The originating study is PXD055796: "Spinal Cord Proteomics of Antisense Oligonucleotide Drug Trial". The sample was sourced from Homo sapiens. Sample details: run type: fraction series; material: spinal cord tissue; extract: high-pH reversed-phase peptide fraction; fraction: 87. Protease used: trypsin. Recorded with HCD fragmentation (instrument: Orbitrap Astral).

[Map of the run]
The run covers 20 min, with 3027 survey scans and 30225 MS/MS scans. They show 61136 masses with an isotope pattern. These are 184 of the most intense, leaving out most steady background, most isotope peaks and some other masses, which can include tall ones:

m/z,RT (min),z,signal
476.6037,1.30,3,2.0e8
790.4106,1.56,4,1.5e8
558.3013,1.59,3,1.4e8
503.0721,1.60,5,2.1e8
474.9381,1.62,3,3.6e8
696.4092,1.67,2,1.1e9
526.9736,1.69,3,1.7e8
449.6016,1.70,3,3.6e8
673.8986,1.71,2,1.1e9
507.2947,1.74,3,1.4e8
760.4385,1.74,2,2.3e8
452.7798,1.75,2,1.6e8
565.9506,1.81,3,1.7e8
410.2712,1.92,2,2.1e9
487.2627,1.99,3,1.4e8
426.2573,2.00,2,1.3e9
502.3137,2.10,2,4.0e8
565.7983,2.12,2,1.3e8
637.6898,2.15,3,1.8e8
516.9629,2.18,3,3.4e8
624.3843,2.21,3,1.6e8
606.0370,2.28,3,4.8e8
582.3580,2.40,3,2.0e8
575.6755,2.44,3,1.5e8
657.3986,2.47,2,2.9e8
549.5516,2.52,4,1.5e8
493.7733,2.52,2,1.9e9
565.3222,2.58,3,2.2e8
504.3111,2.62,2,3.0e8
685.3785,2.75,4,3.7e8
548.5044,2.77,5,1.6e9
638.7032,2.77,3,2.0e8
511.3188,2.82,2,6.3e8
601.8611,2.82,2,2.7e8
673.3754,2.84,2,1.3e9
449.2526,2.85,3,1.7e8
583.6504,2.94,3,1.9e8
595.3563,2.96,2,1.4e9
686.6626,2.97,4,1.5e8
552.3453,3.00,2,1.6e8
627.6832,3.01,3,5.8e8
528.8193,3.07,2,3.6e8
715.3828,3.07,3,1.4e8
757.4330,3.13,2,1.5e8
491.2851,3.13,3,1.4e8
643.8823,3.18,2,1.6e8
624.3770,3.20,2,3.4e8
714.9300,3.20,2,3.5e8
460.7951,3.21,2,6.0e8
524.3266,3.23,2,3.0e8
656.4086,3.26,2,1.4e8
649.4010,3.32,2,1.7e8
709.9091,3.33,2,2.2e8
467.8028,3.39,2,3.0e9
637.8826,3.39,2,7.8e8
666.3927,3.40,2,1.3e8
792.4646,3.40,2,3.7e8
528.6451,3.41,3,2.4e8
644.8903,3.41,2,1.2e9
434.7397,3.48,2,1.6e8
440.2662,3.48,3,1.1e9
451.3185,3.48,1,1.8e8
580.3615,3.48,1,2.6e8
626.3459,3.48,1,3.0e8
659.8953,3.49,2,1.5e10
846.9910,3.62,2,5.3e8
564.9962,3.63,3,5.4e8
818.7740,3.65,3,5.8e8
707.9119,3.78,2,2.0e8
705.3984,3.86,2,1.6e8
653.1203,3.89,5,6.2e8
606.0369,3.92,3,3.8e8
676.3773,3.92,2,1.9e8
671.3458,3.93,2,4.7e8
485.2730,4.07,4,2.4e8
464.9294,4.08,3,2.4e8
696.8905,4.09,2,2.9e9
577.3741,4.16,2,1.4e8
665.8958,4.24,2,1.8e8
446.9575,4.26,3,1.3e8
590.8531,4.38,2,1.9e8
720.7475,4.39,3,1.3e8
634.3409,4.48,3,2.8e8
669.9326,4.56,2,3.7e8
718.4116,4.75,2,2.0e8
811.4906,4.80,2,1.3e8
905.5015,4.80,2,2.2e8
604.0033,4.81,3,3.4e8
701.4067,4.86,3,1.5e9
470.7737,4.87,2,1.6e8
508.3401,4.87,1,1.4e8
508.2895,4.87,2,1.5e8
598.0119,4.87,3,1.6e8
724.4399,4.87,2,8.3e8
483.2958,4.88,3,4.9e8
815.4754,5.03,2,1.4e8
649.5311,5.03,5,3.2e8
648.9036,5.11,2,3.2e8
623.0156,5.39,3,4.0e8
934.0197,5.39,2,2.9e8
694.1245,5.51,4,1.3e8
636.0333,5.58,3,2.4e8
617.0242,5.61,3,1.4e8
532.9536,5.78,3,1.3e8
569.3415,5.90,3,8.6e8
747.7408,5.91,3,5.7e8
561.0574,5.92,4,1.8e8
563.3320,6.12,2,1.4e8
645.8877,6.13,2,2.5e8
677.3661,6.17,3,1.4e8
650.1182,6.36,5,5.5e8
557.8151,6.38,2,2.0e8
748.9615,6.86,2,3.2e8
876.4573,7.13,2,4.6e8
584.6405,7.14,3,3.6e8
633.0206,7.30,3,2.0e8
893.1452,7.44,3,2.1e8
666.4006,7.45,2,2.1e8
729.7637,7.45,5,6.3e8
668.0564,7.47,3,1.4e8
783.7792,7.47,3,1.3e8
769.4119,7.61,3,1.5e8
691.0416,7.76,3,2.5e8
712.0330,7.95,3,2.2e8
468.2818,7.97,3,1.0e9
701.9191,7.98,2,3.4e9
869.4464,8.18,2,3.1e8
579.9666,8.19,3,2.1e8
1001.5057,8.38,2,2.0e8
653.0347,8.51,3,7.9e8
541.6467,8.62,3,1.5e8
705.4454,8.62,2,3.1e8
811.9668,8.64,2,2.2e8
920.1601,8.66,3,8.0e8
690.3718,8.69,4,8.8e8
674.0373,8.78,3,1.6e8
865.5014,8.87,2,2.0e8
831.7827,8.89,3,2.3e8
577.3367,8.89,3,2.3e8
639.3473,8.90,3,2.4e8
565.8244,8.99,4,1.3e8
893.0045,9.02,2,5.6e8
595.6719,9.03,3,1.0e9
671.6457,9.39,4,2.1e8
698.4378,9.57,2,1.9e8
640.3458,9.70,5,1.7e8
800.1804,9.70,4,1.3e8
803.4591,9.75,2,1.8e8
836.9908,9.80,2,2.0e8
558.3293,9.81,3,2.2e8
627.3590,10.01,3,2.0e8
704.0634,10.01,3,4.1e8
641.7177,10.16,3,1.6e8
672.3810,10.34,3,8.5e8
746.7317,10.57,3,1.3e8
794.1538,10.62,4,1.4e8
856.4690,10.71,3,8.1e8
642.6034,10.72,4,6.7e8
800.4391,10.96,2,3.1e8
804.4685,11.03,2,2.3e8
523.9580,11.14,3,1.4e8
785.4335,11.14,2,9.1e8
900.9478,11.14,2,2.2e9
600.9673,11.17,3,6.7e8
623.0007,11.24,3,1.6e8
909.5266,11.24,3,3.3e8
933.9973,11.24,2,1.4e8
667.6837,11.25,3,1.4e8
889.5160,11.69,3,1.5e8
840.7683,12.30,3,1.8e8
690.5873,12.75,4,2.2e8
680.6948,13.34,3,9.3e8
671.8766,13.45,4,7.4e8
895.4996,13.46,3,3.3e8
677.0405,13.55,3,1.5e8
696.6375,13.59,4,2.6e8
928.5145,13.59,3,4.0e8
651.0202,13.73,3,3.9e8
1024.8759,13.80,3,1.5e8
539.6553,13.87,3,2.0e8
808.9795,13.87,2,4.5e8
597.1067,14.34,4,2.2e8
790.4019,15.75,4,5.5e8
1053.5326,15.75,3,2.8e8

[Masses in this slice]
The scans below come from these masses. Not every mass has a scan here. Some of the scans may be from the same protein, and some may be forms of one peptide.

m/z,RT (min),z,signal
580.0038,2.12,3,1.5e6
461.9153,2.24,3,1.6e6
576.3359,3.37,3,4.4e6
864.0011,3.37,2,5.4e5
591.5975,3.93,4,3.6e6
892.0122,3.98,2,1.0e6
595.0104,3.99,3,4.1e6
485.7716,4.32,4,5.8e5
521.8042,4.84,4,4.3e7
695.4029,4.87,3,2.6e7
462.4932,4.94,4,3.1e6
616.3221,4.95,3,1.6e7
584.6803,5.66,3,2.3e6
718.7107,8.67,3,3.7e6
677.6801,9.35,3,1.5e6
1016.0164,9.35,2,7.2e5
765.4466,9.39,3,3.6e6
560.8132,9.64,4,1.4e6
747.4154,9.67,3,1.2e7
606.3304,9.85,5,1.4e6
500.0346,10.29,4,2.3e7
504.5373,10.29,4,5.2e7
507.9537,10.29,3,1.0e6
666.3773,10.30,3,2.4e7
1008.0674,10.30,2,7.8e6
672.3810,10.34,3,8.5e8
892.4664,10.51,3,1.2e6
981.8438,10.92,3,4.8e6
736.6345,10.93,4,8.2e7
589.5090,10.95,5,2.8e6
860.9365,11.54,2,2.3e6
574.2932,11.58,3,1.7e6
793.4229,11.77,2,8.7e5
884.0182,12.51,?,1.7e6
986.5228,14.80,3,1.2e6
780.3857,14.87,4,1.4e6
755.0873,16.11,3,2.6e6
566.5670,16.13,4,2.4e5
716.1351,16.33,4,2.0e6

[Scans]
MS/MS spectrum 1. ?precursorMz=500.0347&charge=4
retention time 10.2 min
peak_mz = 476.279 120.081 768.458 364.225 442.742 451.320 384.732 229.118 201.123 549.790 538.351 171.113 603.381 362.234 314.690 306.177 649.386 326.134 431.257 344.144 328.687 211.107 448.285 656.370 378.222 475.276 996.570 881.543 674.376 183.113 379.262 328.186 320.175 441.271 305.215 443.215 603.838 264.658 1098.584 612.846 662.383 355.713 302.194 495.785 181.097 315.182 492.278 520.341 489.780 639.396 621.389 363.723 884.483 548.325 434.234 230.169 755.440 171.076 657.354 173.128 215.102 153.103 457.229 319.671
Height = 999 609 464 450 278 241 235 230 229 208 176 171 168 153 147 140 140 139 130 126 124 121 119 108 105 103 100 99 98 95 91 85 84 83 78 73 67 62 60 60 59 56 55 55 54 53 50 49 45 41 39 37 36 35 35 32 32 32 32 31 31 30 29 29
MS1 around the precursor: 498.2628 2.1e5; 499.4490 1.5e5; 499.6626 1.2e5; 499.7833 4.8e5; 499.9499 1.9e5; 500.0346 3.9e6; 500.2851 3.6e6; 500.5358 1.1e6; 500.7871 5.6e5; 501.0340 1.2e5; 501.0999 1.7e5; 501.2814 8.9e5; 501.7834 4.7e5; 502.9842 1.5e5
Best candidate: (tmtpro)-GNPTVEVDLFT(-h2o)SK(tmtpro)
Match confidence: doubtful, 35%
Not ruled out: (tmtpro)-GNPT(-h2o)VEVDLFTSK(tmtpro) - doubtful, 25%; (tmtpro)-GNPTVE(-h2o)VDLFTSK(tmtpro) - doubtful, 15%
Fragments explained for the leading candidate:
- imm. F, 120.081
- T(-h2o)S internal, 171.076
- TV-CO internal, 173.128
- TV-H2O internal, 183.113
- TV internal, 201.123
- VE-H2O internal, 211.107
- VD internal, 215.102
- VE internal, 229.118
- y3-H2O++, 302.194
- intact tag, 305.215
- EVD-H2O internal, 326.134
- VEV internal, 328.186
- EVD internal, 344.144
- b1, 362.234
- y4++, 384.732
- y5++, 441.271
- VEVD internal, 443.215
- a2, 448.285
- y1, 451.320
- EVDL internal, 457.229
- b2, 476.279
- y6-H2O++, 489.780
- precursor-NH3++++, 495.785
- y2-H2O, 520.341
- y2, 538.351
- y7++, 548.325
- y3-H2O, 603.381
- y8-H2O++, 603.838
- y8++, 612.846
- y3, 621.389
- b4-H2O, 656.370
- b4-NH3, 657.354
- y9++, 662.383
- b4, 674.376
- b5-H2O, 755.440
- y4, 768.458
- y5, 881.543
- b6-H2O, 884.483
- y6, 996.570
- b8-H2O, 1098.584

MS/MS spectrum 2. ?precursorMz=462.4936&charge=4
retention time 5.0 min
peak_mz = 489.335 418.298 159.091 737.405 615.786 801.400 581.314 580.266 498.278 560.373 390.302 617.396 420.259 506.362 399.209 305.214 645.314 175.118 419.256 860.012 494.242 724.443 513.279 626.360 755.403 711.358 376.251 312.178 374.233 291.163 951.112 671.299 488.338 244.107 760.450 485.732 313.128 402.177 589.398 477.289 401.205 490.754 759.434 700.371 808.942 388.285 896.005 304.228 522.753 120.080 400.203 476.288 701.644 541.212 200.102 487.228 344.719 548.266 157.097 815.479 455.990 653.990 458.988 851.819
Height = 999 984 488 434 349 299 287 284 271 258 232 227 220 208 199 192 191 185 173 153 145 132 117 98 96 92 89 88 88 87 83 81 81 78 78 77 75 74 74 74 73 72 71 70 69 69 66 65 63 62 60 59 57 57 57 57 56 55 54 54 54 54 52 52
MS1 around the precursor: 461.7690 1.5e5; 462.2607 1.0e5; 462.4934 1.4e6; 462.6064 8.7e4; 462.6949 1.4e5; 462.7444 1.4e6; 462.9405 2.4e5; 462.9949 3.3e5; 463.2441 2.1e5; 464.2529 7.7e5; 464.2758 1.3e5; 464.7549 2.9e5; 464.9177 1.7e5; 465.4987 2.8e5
Best candidate: (tmtpro)-LAQAN(deam)GWGVM(ox)VSHR
Match confidence: confident, 99%
Peaks accounted for:
- GV internal, 157.097
- imm. W, 159.091
- y1, 175.118
- AQ internal, 200.102
- GW internal, 244.107
- intact tag, 305.214
- y2, 312.178
- a1, 390.302
- y3, 399.209
- y7++, 401.205
- b1, 418.298
- y8-NH3++, 485.732
- b2, 489.335
- y9-CH4SO++, 490.754
- y8++, 494.242
- y4, 498.278
- y9++, 522.753
- y10-CH4SO++, 548.266
- y10++, 580.266
- y5-CH4SO, 581.314
- a3, 589.398
- y11++, 615.786
- b3, 617.396
- y5, 645.314
- y12-NH3++, 671.299
- y7-CH4SO, 737.405
- y7, 801.400

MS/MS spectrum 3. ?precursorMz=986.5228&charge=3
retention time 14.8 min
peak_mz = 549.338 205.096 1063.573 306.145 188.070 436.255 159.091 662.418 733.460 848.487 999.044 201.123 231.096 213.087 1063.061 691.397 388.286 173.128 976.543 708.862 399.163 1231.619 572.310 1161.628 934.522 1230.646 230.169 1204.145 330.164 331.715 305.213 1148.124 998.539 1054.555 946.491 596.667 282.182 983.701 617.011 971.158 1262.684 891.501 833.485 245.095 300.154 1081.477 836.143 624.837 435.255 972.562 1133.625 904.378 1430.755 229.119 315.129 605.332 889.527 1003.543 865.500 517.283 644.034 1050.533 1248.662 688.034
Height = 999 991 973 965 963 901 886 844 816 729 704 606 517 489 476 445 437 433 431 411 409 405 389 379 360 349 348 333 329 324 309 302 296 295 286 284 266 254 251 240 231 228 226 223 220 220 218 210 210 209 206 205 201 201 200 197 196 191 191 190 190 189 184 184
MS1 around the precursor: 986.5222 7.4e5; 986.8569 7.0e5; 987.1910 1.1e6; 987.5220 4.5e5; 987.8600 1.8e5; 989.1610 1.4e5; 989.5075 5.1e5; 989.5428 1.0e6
Best candidate: (tmtpro)-MLLADQGQSWK(tmtpro)EEVVTVETW
Match confidence: confident, 99%
Peaks accounted for:
- imm. W, 159.091
- VT-CO internal, 173.128
- VT internal, 201.123
- y1, 205.096
- ET-H2O internal, 213.087
- EV internal, 229.119
- ET internal, 231.096
- LAD internal, 300.154
- intact tag, 305.213
- y2, 306.145
- ADQ internal, 315.129
- TVE internal, 330.164
- b1, 436.255
- b2, 549.338
- b3, 662.418
- K(tmtpro)EE internal, 691.397
- b4, 733.460
- b5, 848.487
- b6, 976.543
- b12++, 998.539
- b13-NH3++, 1054.555
- b13++, 1063.061
- a8, 1133.625
- b8, 1161.628
- b16-NH3++, 1204.145
- b9-H2O, 1230.646
- b9-NH3, 1231.619
- b9, 1248.662

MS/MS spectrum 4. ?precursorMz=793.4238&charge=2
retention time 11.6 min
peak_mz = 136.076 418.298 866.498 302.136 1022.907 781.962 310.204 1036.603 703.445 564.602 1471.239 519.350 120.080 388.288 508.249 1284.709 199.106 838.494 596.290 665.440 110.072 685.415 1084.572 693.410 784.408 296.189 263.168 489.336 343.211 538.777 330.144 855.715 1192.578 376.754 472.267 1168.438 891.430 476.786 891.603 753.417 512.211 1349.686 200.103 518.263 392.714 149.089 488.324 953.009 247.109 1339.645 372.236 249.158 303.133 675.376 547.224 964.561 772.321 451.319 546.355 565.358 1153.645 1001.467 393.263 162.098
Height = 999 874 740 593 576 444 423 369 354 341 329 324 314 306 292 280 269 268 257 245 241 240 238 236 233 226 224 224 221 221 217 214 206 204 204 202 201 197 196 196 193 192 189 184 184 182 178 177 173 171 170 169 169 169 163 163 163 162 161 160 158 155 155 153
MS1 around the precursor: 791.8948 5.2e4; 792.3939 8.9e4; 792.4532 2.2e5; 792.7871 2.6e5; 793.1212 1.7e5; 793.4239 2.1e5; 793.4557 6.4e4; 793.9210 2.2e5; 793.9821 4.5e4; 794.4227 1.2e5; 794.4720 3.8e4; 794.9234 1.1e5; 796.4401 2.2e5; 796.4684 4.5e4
Best candidate: (tmtpro)-ITPSYVAFTPEG
Match confidence: tentative, 60%
Peaks accounted for:
- imm. F, 120.080
- imm. Y, 136.076
- y3, 302.136
- b1, 418.298
- PSYVA internal, 518.263
- b2, 519.350
- b4-H2O, 685.415
- b5, 866.498
- b7, 1036.603
- b9, 1284.709

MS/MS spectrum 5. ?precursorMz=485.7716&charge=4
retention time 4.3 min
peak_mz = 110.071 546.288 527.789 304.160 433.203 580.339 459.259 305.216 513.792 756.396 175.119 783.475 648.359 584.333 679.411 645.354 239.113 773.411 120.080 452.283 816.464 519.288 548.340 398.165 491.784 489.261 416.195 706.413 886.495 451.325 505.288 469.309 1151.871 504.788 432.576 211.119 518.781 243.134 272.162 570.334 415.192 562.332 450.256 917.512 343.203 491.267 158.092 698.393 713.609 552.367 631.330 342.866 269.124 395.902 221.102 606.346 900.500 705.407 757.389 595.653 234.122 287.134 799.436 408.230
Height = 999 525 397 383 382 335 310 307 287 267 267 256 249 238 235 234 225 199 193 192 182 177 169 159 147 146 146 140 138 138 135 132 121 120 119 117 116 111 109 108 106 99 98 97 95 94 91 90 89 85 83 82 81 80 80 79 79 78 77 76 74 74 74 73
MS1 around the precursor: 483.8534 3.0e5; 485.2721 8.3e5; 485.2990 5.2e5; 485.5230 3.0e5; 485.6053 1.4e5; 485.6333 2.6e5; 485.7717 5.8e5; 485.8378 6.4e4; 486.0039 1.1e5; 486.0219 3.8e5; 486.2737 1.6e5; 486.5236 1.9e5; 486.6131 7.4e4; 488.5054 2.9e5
Best candidate: (tmtpro)-FQVHTHLQVIEER
Match confidence: confident, 99%
Peaks accounted for:
- imm. H, 110.071
- imm. F, 120.080
- y1-NH3, 158.092
- y1, 175.119
- HT-CO internal, 211.119
- HT-H2O internal, 221.102
- HT internal, 239.113
- IE internal, 243.134
- y2-NH3, 287.134
- y2, 304.160
- intact tag, 305.216
- y3-H2O, 415.192
- b8+++, 432.576
- y3, 433.203
- b5-H2O++, 450.256
- b1, 452.283
- b5++, 459.259
- b6-H2O++, 518.781
- b6++, 527.789
- y4, 546.288
- b2-H2O, 562.332
- b2, 580.339
- b7++, 584.333
- y10++, 631.330
- y5, 645.354
- b8++, 648.359
- b3, 679.411
- y6, 773.411
- b4-NH3, 799.436
- b4, 816.464
- y7, 886.495
- b5, 917.512

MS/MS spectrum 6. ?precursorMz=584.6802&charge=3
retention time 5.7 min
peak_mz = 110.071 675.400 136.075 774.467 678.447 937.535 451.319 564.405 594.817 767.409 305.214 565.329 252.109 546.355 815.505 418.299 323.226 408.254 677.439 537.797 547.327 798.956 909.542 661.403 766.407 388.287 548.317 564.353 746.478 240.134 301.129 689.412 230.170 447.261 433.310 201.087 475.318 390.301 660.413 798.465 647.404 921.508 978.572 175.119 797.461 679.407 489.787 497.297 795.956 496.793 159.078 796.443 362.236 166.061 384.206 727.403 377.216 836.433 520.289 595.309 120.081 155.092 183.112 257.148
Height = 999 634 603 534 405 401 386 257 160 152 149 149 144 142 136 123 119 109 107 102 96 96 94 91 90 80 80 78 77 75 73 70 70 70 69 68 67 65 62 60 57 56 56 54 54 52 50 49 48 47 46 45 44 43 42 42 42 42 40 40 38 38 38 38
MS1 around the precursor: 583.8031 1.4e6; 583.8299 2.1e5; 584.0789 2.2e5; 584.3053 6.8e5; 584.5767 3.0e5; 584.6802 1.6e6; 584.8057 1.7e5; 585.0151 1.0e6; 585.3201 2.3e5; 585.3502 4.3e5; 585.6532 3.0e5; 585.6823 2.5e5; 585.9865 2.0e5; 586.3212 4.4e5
Best candidate: (tmtpro)-IGAEVYHNLK(tmtpro)
Match confidence: confident, 99%
Peaks accounted for:
- imm. H, 110.071
- imm. Y, 136.075
- AE internal, 201.087
- HN internal, 252.109
- YH internal, 301.129
- intact tag, 305.214
- a1, 390.301
- y4++, 408.254
- b1, 418.299
- y1-H2O, 433.310
- y1, 451.319
- b2, 475.318
- y5++, 489.787
- b7++, 537.797
- b3, 546.355
- y2, 564.405
- b8++, 594.817
- a4, 647.404
- b4, 675.400
- y3, 678.447
- b5, 774.467
- y4, 815.505
- b6, 937.535
- y5, 978.572

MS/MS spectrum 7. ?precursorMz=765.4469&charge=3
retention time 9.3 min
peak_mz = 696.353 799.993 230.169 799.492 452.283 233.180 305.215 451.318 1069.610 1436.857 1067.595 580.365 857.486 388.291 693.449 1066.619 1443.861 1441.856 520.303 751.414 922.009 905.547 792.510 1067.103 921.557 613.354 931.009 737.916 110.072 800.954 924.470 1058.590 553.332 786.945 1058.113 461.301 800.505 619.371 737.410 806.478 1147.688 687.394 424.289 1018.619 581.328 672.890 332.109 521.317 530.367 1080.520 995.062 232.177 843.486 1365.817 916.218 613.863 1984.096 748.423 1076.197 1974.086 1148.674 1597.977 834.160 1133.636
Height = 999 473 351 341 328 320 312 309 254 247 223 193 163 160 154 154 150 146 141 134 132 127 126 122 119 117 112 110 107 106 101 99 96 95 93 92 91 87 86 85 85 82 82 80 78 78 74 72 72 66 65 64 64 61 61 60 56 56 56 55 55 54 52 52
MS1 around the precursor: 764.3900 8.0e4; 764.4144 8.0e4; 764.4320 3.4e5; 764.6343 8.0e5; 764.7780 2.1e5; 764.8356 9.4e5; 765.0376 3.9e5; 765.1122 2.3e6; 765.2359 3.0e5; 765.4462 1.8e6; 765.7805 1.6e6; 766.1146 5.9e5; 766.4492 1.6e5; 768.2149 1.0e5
Best candidate: (tmtpro)-FEDPK(tmtpro)FEVIEK(tmtpro) as its M+1 isotope
Match confidence: fairly confident, 90%
Peaks accounted for:
- intact tag, 305.215
- a1, 424.289
- y1, 451.318
- b1, 452.283
- a2, 553.332
- y2, 580.365
- b2, 581.328
- b5++, 613.354
- y3, 693.449
- b3, 696.353
- b7++, 751.414
- y4, 792.510
- y8++, 799.492
- y8++ M+1, 799.993
- b8++, 800.954
- PK(tmtpro)FE internal, 806.478
- b9++, 857.486
- PK(tmtpro)FEV internal, 905.547
- y5, 921.557
- b10++, 922.009
- PK(tmtpro)FEVI internal, 1018.619
- y8, 1597.977

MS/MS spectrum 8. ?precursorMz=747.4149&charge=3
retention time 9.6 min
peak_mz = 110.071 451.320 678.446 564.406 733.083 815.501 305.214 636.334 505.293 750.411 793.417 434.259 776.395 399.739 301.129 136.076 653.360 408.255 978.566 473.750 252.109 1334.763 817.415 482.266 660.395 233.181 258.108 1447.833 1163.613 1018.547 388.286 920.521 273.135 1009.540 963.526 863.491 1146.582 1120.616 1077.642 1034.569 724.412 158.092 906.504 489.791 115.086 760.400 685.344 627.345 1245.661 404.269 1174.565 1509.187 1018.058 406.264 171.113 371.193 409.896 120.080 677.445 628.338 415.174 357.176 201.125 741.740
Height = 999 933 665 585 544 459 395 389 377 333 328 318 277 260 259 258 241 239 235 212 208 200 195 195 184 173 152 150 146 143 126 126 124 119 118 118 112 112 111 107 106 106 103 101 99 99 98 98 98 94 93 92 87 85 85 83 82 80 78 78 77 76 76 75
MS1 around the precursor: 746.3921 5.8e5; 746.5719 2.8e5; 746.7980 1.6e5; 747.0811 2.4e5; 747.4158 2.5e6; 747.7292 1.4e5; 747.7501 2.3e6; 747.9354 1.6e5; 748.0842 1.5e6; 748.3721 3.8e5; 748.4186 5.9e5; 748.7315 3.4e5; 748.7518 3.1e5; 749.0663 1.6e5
Compared with scan 6, this peptide measures about 488.20 Da heavier. The peaks in common include scan 6's y1, y2, y3, y4, y4++, y5 and y5++. Shifted by that mass: that scan's b1 to 906.504 (b5 here), b2 to 963.526 (b6 here), b3 to 1034.569 (b7 here), b4 to 1163.613 (b8 here).
Best candidate: (tmtpro)-EAMR(cit)IGAEVYHNLK(tmtpro)
Match confidence: fairly confident, 90%
Peaks accounted for:
- imm. H, 110.071
- imm. Y, 136.076
- IG internal, 171.113
- HN internal, 252.109
- GAE internal, 258.108
- YH-CO internal, 273.135
- YH internal, 301.129
- intact tag, 305.214
- GAEV internal, 357.176
- IGAE internal, 371.193
- y4-NH3++, 399.739
- a1, 406.264
- y4++, 408.255
- YHN internal, 415.174
- b1, 434.259
- y1, 451.320
- b6-NH3++, 473.750
- b6++, 482.266
- y5++, 489.791
- b2, 505.293
- y2, 564.406
- b3, 636.334
- y3, 678.446
- y10++, 724.412
- precursor-NH3+++, 741.740
- b4-NH3, 776.395
- b4, 793.417
- y4, 815.501
- b5, 906.504
- b6, 963.526
- y5, 978.566
- b7, 1034.569
- y6, 1077.642
- precursor++, 1120.616
- b8-NH3, 1146.582
- b8, 1163.613
- b9-NH3, 1245.661
- y9, 1334.763
- y10, 1447.833

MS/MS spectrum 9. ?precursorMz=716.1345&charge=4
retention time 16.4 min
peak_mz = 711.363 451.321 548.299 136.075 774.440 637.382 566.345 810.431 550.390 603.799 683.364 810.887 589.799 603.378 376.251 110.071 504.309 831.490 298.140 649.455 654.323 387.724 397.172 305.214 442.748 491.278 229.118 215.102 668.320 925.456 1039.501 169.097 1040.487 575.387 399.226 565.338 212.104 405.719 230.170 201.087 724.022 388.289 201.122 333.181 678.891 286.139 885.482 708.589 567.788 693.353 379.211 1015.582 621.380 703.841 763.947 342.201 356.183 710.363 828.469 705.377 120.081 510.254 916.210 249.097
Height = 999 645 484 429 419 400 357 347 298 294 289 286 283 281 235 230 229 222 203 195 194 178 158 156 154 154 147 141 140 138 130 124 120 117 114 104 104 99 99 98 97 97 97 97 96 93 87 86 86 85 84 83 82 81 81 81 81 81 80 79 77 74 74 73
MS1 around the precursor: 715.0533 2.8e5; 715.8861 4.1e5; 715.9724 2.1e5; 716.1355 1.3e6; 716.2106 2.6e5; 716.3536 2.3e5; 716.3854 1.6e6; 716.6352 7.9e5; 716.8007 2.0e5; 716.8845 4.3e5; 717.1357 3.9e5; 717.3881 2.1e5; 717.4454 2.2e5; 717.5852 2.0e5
Best candidate: no peptide assigned

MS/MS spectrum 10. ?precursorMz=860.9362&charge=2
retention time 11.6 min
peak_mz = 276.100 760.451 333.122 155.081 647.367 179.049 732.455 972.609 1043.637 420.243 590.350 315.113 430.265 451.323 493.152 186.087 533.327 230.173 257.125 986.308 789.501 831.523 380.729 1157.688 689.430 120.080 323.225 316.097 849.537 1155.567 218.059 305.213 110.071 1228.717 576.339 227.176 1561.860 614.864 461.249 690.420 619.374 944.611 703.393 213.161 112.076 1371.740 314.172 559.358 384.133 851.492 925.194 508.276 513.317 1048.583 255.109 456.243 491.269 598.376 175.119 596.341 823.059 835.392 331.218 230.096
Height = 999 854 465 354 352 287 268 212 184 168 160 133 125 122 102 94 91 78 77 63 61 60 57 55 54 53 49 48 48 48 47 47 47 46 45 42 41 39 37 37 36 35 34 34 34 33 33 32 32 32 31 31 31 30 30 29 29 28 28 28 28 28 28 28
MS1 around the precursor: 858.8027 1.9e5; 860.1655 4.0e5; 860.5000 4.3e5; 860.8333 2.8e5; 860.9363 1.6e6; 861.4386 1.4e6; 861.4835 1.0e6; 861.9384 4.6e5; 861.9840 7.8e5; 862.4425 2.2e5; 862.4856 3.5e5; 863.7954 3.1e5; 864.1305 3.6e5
Best candidate: (tmtpro)-DLGGIVLANAC(cam)GPC(cam)
Match confidence: confident, 99%
Peaks accounted for:
- GP internal, 155.081
- y1, 179.049
- AN internal, 186.087
- IV internal, 213.161
- C(cam)G internal, 218.059
- ANA internal, 257.125
- y2, 276.100
- intact tag, 305.213
- y3-H2O, 315.113
- y3, 333.122
- b1, 420.243
- y4, 493.152
- b2, 533.327
- b3, 590.350
- a4, 619.374
- b4, 647.367
- a5, 732.455
- b5, 760.451
- a7, 944.611
- b7, 972.609
- b8, 1043.637
- b9, 1157.688
- b10, 1228.717
- b11-NH3, 1371.740

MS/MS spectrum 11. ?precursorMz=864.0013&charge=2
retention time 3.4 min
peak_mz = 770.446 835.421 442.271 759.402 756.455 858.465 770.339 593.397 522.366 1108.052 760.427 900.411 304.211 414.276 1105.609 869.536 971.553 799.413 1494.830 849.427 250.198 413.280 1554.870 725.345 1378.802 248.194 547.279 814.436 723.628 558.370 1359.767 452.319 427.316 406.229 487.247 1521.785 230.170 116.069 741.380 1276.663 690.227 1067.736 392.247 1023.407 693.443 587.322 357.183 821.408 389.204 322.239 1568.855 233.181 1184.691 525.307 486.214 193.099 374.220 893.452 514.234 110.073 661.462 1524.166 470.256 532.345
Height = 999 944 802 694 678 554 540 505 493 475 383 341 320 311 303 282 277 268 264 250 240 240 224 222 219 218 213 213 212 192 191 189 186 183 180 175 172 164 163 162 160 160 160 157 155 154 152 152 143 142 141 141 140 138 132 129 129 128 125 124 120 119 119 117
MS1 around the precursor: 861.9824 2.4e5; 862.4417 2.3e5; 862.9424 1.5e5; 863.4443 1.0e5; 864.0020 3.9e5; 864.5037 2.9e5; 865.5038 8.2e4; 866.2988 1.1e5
Best candidate: (tmtpro)-HTTDVIYAAK(tmtpro)
Match confidence: confident, 99%
Peaks accounted for:
- imm. H, 110.073
- a1, 414.276
- b1, 442.271
- y2, 522.366
- b2-H2O, 525.307
- y3, 593.397
- b4-H2O, 741.380
- y4, 756.455
- b4, 759.402
- b5, 858.465
- y5, 869.536
- b6, 971.553
- y8, 1184.691
- b9, 1276.663

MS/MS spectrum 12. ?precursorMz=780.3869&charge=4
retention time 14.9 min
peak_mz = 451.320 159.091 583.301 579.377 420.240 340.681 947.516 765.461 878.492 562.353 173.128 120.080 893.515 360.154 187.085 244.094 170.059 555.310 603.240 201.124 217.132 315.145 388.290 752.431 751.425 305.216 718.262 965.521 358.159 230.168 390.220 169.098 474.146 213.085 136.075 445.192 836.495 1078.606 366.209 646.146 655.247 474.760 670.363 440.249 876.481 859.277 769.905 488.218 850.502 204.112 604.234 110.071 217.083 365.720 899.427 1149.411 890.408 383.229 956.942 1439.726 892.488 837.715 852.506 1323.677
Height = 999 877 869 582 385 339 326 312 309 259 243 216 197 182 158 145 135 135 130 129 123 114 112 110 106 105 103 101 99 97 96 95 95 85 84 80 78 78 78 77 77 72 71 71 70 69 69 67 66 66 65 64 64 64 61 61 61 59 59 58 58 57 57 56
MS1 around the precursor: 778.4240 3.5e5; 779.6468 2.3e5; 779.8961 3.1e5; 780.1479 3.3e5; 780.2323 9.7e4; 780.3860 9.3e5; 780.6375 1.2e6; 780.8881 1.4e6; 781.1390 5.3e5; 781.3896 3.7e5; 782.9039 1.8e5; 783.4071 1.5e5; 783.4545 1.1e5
Best candidate: (tmtpro)-DYPVVSIEDPFDQDDWGAWQK(tmtpro)
Match confidence: confident, 99%
Peaks accounted for:
- imm. F, 120.080
- imm. Y, 136.075
- imm. W, 159.091
- SI-CO internal, 173.128
- SI internal, 201.124
- DP internal, 213.085
- DQ internal, 244.094
- intact tag, 305.216
- WQ internal, 315.145
- IED internal, 358.159
- DPF internal, 360.154
- y3++, 383.229
- b1, 420.240
- SIED internal, 445.192
- y1, 451.320
- DQDD internal, 474.146
- a2, 555.310
- y2-NH3, 562.353
- y2, 579.377
- b2, 583.301
- PFDQD internal, 603.240
- PFDQDD internal, 718.262
- y3, 765.461
- y4, 836.495
- a5, 850.502
- y5-NH3, 876.481
- b5, 878.492
- y12-NH3++, 890.408
- y5, 893.515
- b6-H2O, 947.516
- b6, 965.521
- b7, 1078.606

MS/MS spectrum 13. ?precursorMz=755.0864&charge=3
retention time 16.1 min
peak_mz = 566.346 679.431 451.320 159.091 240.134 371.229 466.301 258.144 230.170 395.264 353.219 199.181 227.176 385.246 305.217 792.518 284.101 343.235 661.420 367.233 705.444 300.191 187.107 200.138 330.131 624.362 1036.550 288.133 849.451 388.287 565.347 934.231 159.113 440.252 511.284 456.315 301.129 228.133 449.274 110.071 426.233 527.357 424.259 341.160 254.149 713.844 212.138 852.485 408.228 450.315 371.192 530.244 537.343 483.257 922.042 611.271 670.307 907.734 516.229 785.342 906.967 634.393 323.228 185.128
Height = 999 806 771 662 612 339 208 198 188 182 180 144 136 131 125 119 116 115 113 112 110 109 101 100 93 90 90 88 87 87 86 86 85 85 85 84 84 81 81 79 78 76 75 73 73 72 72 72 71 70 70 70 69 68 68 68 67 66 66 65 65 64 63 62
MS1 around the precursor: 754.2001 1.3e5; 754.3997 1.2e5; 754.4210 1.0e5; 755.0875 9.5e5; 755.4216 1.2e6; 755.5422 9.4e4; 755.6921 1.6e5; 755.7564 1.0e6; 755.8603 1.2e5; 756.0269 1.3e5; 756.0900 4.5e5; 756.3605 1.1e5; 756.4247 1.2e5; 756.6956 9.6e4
Best candidate: ASVLLASVEEATWNLLDK(tmtpro)
Match confidence: fairly confident, 90%
Peaks accounted for:
- imm. W, 159.091
- SV-CO internal, 159.113
- LA internal, 185.128
- SV internal, 187.107
- LL-CO internal, 199.181
- NL-CO internal, 200.138
- LL internal, 227.176
- NL internal, 228.133
- b3-H2O, 240.134
- b3, 258.144
- TW internal, 288.133
- SVL internal, 300.191
- WN internal, 301.129
- EEA internal, 330.131
- a4, 343.235
- b4-H2O, 353.219
- b4, 371.229
- LLAS internal, 385.246
- y1, 451.320
- b5-H2O, 466.301
- b6-H2O, 537.343
- y2, 566.346
- y3-H2O, 661.420
- y3, 679.431
- y4, 792.518
- b9-H2O, 852.485

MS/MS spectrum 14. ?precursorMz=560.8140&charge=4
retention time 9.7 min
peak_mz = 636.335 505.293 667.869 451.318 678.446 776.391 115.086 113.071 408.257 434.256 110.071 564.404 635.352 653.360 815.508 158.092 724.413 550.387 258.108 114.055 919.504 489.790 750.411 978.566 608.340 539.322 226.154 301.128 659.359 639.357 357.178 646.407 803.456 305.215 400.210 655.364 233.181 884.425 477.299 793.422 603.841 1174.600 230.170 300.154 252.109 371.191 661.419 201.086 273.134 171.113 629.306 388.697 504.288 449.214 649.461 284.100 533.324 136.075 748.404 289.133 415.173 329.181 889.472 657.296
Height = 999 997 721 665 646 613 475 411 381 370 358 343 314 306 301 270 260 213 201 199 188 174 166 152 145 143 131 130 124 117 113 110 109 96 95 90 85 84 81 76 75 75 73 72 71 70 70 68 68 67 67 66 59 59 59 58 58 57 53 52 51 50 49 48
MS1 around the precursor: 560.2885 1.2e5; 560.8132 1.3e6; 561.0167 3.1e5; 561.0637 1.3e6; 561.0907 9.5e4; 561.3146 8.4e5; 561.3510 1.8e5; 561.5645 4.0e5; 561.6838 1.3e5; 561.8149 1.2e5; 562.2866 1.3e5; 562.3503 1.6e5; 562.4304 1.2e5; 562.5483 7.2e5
Best candidate: (tmtpro)-EAMRIGAEVYHNLK(tmtpro) as its M+1 isotope
Match confidence: fairly confident, 90%
Peaks accounted for:
- imm. H, 110.071
- imm. Y, 136.075
- IG internal, 171.113
- AE internal, 201.086
- HN internal, 252.109
- GAE internal, 258.108
- YH-CO internal, 273.134
- AEV internal, 300.154
- YH internal, 301.128
- intact tag, 305.215
- GAEV internal, 357.178
- IGAE internal, 371.191
- y4++, 408.257
- YHN internal, 415.173
- b1, 434.256
- y1, 451.318
- a2, 477.299
- y5++, 489.790
- b2, 505.293
- y6++, 539.322
- y2, 564.404
- y7++, 603.841
- a3, 608.340
- b3, 636.335
- y8++, 639.357
- y9-NH3++, 659.359
- y3-NH3, 661.419
- y9++, 667.869
- y3, 678.446
- y10++, 724.413
- y4, 815.508
- y5, 978.566

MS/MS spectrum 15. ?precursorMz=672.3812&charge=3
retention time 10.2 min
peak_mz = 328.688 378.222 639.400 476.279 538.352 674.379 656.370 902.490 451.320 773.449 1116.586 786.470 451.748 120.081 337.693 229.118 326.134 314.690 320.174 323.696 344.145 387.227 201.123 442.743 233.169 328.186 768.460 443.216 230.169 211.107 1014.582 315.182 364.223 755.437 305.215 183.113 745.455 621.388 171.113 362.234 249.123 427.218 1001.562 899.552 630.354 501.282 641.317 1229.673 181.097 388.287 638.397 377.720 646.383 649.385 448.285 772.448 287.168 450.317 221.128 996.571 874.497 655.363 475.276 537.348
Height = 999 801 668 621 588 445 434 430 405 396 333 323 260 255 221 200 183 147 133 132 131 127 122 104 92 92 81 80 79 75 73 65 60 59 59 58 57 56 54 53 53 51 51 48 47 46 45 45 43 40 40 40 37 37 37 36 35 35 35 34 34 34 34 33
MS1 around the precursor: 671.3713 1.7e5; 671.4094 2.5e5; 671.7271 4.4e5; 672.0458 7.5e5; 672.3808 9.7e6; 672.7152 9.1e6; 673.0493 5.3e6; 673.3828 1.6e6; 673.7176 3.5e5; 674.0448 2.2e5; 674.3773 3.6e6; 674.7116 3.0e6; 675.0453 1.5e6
Best candidate: (tmtpro)-GNPTVEVDLFTSK(tmtpro)
Match confidence: confident, 99%
Peaks accounted for:
- imm. F, 120.081
- TV-H2O internal, 183.113
- TV internal, 201.123
- VE-H2O internal, 211.107
- FT-CO internal, 221.128
- VE internal, 229.118
- FT internal, 249.123
- intact tag, 305.215
- EVD-H2O internal, 326.134
- VEV internal, 328.186
- EVD internal, 344.145
- b1, 362.234
- PTVE internal, 427.218
- VEVD internal, 443.216
- a2, 448.285
- y1, 451.320
- b2, 476.279
- y2, 538.352
- y3-H2O, 621.388
- y3, 639.400
- PTVEVD internal, 641.317
- a4, 646.383
- b4-H2O, 656.370
- b4, 674.379
- a5, 745.455
- b5-H2O, 755.437
- y4-H2O, 768.460
- b5, 773.449
- y4, 786.470
- a6, 874.497
- y5, 899.552
- b6, 902.490
- y6-H2O, 996.571
- b7, 1001.562
- y6, 1014.582
- b8, 1116.586
- b9, 1229.673

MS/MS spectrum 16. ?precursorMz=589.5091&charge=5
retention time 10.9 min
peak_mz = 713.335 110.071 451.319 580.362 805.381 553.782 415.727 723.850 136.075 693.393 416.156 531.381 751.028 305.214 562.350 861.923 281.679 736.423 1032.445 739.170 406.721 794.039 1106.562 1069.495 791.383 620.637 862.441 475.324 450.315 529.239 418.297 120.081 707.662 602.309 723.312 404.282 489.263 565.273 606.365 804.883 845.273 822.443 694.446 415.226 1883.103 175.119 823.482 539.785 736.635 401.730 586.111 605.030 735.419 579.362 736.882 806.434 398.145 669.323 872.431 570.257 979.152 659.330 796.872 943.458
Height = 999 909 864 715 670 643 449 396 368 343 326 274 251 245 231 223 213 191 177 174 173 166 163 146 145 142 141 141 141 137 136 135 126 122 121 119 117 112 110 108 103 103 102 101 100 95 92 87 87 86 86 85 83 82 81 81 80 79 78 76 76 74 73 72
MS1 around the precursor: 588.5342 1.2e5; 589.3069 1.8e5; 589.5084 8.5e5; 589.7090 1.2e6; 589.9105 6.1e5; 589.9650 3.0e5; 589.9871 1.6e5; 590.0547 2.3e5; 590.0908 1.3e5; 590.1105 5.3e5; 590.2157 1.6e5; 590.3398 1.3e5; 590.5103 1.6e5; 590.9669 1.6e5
Best candidate: (tmtpro)-VAMSHFEPNEYIHYDLLEK(tmtpro)
Match confidence: confident, 99%
Peaks accounted for:
- imm. H, 110.071
- imm. F, 120.081
- imm. Y, 136.075
- y2-H2O++, 281.679
- intact tag, 305.214
- b1, 404.282
- b5-H2O++, 406.721
- b5++, 415.727
- HYD internal, 416.156
- y1, 451.319
- b2, 475.324
- b6++, 489.263
- IHYD internal, 529.239
- b7++, 553.782
- y2-H2O, 562.350
- y2, 580.362
- b8++, 602.309
- b3, 606.365
- b13+++, 620.637
- b9++, 659.330
- b4, 693.393
- b15+++, 713.335
- b10++, 723.850
- precursor++++, 736.635
- precursor++++ M+1, 736.882
- b16+++, 751.028
- b11-NH3++, 796.872
- b11++, 805.381
- b12++, 861.923
- y11-NH3++, 862.441
- b15++, 1069.495
- b7, 1106.562

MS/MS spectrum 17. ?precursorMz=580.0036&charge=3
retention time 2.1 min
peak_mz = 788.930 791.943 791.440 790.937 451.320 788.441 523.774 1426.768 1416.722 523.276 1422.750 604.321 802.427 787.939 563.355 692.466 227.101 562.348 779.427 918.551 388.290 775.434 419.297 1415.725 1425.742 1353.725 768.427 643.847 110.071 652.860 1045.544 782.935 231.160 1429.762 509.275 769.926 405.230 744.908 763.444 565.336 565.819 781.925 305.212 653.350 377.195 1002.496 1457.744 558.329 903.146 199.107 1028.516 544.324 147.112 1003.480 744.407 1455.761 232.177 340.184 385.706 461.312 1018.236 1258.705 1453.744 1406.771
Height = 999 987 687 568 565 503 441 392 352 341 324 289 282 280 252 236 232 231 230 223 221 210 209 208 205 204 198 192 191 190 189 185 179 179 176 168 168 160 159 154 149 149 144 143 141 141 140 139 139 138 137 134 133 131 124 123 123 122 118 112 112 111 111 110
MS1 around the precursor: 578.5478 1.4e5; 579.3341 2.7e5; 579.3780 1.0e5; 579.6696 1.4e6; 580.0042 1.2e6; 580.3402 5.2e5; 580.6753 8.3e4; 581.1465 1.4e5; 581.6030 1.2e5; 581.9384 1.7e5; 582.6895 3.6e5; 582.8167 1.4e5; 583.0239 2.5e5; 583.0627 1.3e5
Best candidate: (tmtpro)-RC(cam)PTPEIQK(tmtpro) as its M+1 isotope
Match confidence: fairly confident, 90%
Peaks accounted for:
- b1++, 231.160
- intact tag, 305.212
- y1, 451.320
- b1, 461.312
- b6++, 523.276
- b6++ M+1, 523.774
- y2-NH3, 562.348
- y2-NH3 M+1, 563.355
- b2-NH3, 604.321
- b8++, 643.847
- y3, 692.466
- b4-NH3, 802.427
- y5, 918.551
- b6-NH3, 1028.516
- b6, 1045.544

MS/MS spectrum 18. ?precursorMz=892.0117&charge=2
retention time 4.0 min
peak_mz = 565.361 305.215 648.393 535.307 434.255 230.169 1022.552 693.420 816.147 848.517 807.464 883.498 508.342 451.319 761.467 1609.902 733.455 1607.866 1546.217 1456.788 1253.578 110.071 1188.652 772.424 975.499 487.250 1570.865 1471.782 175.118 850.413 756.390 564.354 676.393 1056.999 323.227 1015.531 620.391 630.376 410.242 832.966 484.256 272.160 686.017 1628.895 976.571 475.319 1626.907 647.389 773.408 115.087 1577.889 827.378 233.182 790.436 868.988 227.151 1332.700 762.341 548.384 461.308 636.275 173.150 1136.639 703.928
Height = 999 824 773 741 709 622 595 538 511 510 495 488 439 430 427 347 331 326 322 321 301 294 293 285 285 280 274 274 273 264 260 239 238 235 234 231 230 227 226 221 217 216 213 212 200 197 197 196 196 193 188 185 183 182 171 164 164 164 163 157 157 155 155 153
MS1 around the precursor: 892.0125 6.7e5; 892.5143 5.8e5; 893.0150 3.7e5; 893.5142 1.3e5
Best candidate: (tmtpro)-ETLLSQNQGGK(tmtpro)
Match confidence: confident, 99%
Peaks accounted for:
- intact tag, 305.215
- b1, 434.255
- y1, 451.319
- y2, 508.342
- b2, 535.307
- y3, 565.361
- a3, 620.391
- b3-H2O, 630.376
- b3, 648.393
- y4-NH3, 676.393
- y4, 693.420
- b4, 761.467
- y5-NH3, 790.436
- y5, 807.464
- b5, 848.517
- precursor-NH3++, 883.498
- b6, 976.571
- y7, 1022.552
- b10, 1332.700

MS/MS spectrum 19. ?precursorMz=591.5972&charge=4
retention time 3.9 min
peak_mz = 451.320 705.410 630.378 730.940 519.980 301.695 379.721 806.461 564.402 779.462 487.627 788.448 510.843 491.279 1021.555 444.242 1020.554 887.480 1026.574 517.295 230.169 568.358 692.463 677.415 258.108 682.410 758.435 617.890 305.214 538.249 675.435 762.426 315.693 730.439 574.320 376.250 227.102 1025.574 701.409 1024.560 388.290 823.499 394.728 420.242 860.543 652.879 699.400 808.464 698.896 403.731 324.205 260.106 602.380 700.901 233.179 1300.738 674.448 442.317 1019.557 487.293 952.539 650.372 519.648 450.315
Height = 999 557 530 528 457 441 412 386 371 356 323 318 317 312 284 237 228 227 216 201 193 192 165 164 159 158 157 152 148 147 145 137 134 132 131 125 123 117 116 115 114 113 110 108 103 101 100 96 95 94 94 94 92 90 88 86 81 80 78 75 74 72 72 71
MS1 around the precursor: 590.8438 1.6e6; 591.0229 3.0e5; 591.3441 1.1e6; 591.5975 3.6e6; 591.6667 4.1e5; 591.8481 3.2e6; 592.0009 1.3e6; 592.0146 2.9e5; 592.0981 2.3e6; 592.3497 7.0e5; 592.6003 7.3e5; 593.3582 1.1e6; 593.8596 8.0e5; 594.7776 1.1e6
Best candidate: (tmtpro)-ADTLTPPEVDHK(tmtpro)K(tmtpro)
Match confidence: confident, 99%
Peaks accounted for:
- PE internal, 227.102
- intact tag, 305.214
- b1, 376.250
- y2++, 442.317
- y1, 451.320
- y7+++, 487.627
- b2, 491.279
- y3++, 510.843
- y8+++, 519.980
- PPEVD internal, 538.249
- y4++, 568.358
- b3-H2O, 574.320
- y5++, 617.890
- a4, 677.415
- y6++, 682.410
- b4, 705.410
- y7++, 730.940
- y8++, 779.462
- b5-H2O, 788.448
- b5, 806.461

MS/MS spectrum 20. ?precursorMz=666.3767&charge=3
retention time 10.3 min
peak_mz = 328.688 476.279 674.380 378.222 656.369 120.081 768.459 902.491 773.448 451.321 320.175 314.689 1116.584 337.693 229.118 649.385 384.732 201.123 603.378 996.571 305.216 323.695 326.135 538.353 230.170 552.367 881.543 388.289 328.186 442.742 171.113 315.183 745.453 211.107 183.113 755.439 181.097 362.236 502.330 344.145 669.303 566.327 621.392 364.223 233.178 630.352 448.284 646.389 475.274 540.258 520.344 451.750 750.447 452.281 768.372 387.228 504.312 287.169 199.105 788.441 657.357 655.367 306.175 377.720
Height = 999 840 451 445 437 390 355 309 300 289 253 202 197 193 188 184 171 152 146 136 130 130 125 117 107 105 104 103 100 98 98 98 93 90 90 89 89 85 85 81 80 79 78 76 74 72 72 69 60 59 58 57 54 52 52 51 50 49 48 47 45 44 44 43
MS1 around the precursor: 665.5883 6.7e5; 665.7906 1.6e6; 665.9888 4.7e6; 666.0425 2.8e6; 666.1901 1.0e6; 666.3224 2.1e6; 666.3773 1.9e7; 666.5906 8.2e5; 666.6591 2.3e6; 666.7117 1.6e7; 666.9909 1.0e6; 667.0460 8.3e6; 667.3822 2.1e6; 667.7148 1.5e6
Against scan 15, the neutral mass is about 18.01 Da lighter. The peaks in common include that scan's b1, b2, b4, b5, b6, b8, y1 and y2. Moved by the same mass: scan 15's y3 to 621.392, y4 to 768.459, y5 to 881.543, y6 to 996.571.
Best candidate: (tmtpro)-GNPTVEVDLFT(-h2o)SK(tmtpro)
Match confidence: tentative, 55%
Not ruled out: (tmtpro)-GNPTVEVDLFTS(-h2o)K(tmtpro) - doubtful, 35%
Fragments explained for the leading candidate:
- imm. F, 120.081
- TV-H2O internal, 183.113
- TV internal, 201.123
- VE-H2O internal, 211.107
- VE internal, 229.118
- intact tag, 305.216
- EVD-H2O internal, 326.135
- VEV internal, 328.186
- EVD internal, 344.145
- b1, 362.236
- y4++, 384.732
- a2, 448.284
- y1, 451.321
- b2, 476.279
- y2-H2O, 520.344
- y2, 538.353
- y3-H2O, 603.378
- y3, 621.392
- a4, 646.389
- b4-H2O, 656.369
- b4-NH3, 657.357
- b4, 674.380
- a5, 745.453
- y4-H2O, 750.447
- b5-H2O, 755.439
- y4, 768.459
- b5, 773.448
- y5, 881.543
- b6, 902.491
- y6, 996.571
- b8, 1116.584

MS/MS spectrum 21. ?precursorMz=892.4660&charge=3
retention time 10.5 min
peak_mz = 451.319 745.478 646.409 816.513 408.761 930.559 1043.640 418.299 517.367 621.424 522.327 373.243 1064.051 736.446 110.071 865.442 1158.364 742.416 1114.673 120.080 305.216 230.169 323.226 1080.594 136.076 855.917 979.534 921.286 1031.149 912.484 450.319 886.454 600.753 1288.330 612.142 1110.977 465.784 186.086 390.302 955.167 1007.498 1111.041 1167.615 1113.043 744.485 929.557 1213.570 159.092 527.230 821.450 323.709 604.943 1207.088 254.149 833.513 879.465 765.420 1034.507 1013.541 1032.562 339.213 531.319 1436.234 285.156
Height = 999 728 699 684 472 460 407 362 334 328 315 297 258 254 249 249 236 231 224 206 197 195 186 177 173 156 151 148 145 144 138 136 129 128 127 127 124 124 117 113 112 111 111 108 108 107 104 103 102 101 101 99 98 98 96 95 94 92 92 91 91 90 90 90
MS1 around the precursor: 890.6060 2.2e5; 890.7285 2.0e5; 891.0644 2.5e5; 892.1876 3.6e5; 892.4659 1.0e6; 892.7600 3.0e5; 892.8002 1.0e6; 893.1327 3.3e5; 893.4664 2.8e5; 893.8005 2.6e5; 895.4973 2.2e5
Best candidate: (tmtpro)-LVEVANLAC(cam)SM(ox)STNEDGIK(tmtpro)
Match confidence: confident, 99%
Peaks accounted for:
- AN internal, 186.086
- VAN internal, 285.156
- intact tag, 305.216
- a1, 390.302
- b1, 418.299
- y1, 451.319
- b2, 517.367
- y3, 621.424
- b3, 646.409
- y4, 736.446
- b4, 745.478
- b5, 816.513
- precursor-H2O+++, 886.454
- b6, 930.559
- y6, 979.534
- b7, 1043.640
- y7, 1080.594
- b8, 1114.673
- y8, 1167.615

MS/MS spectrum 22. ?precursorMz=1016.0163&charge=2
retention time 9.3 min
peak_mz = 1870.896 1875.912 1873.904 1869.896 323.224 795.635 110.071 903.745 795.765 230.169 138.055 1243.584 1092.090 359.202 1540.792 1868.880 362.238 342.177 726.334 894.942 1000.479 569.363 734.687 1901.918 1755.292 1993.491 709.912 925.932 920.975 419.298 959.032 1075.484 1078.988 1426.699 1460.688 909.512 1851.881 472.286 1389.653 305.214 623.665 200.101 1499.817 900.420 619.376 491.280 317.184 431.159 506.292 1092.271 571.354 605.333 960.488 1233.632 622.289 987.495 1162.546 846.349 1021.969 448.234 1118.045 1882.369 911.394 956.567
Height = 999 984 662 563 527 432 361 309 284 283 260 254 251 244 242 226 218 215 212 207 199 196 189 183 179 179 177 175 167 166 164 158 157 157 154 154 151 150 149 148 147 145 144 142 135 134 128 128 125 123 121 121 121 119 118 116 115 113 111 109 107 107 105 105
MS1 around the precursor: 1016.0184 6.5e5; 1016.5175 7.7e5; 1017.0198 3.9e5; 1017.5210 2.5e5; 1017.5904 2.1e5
Best candidate: (tmtpro)-GENYC(cam)FSVQAVIPSR
Match confidence: confident, 99%
Peaks accounted for:
- intact tag, 305.214
- y3-NH3, 342.177
- y3, 359.202
- b1, 362.238
- y4, 472.286
- b2, 491.280
- y5, 571.354
- b3, 605.333
- b5-NH3, 911.394
- y9, 956.567
- b6, 1075.484
- b8-H2O, 1243.584
- b9, 1389.653
- y12, 1426.699
- b10, 1460.688

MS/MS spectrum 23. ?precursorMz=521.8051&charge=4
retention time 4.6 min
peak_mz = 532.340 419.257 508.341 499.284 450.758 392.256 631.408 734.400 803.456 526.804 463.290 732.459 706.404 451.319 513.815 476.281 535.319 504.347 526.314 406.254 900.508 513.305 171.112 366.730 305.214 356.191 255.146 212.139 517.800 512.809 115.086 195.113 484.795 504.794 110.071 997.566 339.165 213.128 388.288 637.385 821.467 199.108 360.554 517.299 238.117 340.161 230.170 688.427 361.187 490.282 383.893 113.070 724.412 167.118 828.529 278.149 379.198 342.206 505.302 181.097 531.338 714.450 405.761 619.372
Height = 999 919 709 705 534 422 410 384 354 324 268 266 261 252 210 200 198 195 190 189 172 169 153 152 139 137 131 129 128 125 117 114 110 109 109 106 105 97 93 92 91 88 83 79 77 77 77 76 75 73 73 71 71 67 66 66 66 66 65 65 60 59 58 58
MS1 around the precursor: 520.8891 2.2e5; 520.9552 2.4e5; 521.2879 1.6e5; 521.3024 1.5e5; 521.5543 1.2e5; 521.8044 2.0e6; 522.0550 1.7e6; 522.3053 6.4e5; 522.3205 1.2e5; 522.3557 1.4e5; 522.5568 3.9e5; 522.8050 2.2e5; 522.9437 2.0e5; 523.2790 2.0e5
Best candidate: (tmtpro)-SSTHNK(tmtpro)PSEGK(tmtpro)
Match confidence: fairly confident, 90%
Peaks accounted for:
- imm. H, 110.071
- intact tag, 305.214
- y1, 451.319
- y2, 508.341
- precursor-H2O++++, 517.299
- y3-H2O, 619.372
- y3, 637.385
- y4-H2O, 706.404
- y4, 724.412
- y9++, 803.456
- y5, 821.467

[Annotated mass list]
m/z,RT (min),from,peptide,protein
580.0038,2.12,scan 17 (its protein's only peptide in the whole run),(tmtpro)-RC(cam)PTPEIQK(tmtpro) as its M+1 isotope,USP8 (rests on one peptide)
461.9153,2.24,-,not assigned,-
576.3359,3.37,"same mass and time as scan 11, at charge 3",(tmtpro)-HTTDVIYAAK(tmtpro),CTNNA3
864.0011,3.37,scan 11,(tmtpro)-HTTDVIYAAK(tmtpro),CTNNA3
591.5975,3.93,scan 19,(tmtpro)-ADTLTPPEVDHK(tmtpro)K(tmtpro),SEPTIN4
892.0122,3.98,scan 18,(tmtpro)-ETLLSQNQGGK(tmtpro),GSTP1
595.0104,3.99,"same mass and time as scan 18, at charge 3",(tmtpro)-ETLLSQNQGGK(tmtpro),GSTP1
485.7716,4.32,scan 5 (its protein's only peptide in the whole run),(tmtpro)-FQVHTHLQVIEER,APLP1 (rests on one peptide)
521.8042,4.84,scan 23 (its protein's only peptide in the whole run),(tmtpro)-SSTHNK(tmtpro)PSEGK(tmtpro),SPATS2L (rests on one peptide)
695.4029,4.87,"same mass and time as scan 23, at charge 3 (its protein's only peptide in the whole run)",(tmtpro)-SSTHNK(tmtpro)PSEGK(tmtpro),SPATS2L (rests on one peptide)
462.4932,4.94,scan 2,(tmtpro)-LAQAN(deam)GWGVM(ox)VSHR,ENO1
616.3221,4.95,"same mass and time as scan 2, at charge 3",(tmtpro)-LAQAN(deam)GWGVM(ox)VSHR,ENO1
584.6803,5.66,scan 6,(tmtpro)-IGAEVYHNLK(tmtpro),ENO1
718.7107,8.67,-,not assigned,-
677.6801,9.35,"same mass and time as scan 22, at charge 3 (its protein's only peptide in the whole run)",(tmtpro)-GENYC(cam)FSVQAVIPSR,F3 (rests on one peptide)
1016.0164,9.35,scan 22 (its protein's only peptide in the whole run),(tmtpro)-GENYC(cam)FSVQAVIPSR,F3 (rests on one peptide)
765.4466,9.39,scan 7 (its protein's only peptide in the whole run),(tmtpro)-FEDPK(tmtpro)FEVIEK(tmtpro) as its M+1 isotope,ATP5PF (rests on one peptide)
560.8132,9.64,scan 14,(tmtpro)-EAMRIGAEVYHNLK(tmtpro) as its M+1 isotope,ENO1
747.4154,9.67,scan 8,(tmtpro)-EAMR(cit)IGAEVYHNLK(tmtpro),ENO1
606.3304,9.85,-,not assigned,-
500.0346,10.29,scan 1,(tmtpro)-GNPTVEVDLFT(-h2o)SK(tmtpro) (only a guess),"ENO1, if the peptide is right"
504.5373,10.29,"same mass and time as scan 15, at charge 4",(tmtpro)-GNPTVEVDLFTSK(tmtpro),ENO1
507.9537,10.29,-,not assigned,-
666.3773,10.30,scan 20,(tmtpro)-GNPTVEVDLFT(-h2o)SK(tmtpro) (site uncertain),ENO1
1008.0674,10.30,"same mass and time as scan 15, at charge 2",(tmtpro)-GNPTVEVDLFTSK(tmtpro),ENO1
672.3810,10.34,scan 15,(tmtpro)-GNPTVEVDLFTSK(tmtpro),ENO1
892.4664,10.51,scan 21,(tmtpro)-LVEVANLAC(cam)SM(ox)STNEDGIK(tmtpro),CTNNA3
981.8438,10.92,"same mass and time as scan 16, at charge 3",(tmtpro)-VAMSHFEPNEYIHYDLLEK(tmtpro),ACO2
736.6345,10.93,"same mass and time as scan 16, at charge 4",(tmtpro)-VAMSHFEPNEYIHYDLLEK(tmtpro),ACO2
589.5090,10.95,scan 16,(tmtpro)-VAMSHFEPNEYIHYDLLEK(tmtpro),ACO2
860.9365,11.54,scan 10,(tmtpro)-DLGGIVLANAC(cam)GPC(cam),ACO2
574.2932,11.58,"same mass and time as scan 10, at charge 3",(tmtpro)-DLGGIVLANAC(cam)GPC(cam),ACO2
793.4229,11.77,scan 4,(tmtpro)-ITPSYVAFTPEG (uncertain),"HSPA5, if the peptide is right"
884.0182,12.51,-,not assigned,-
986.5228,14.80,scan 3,(tmtpro)-MLLADQGQSWK(tmtpro)EEVVTVETW,GSTP1
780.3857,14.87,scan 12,(tmtpro)-DYPVVSIEDPFDQDDWGAWQK(tmtpro),ENO1
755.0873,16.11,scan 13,ASVLLASVEEATWNLLDK(tmtpro),CTNNA3
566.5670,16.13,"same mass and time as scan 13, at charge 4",ASVLLASVEEATWNLLDK(tmtpro),CTNNA3
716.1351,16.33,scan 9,not assigned,-

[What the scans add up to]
- Scans 2, 6, 8, 12, 14, 15 and 20: 5 peptides of Alpha-enolase (ENO1, P06733). These scans cover residues 16-28, 180-193, 286-306 and 359-372 of its 434 residues. Scan 1 may belong here too.
- Scans 3 and 18: 2 peptides of Glutathione S-transferase P (GSTP1, P09211). These scans cover residues 20-39 and 131-141 of its 210 residues.
- Scans 10 and 16: 2 peptides of Aconitate hydratase, mitochondrial (ACO2, Q99798). These scans cover residues 32-50 and 438-451 of its 780 residues.
- Scans 11, 13 and 21: 3 peptides of Catenin alpha-3 (CTNNA3, Q9UI47). These scans cover residues 55-72, 425-443 and 727-736 of its 895 residues.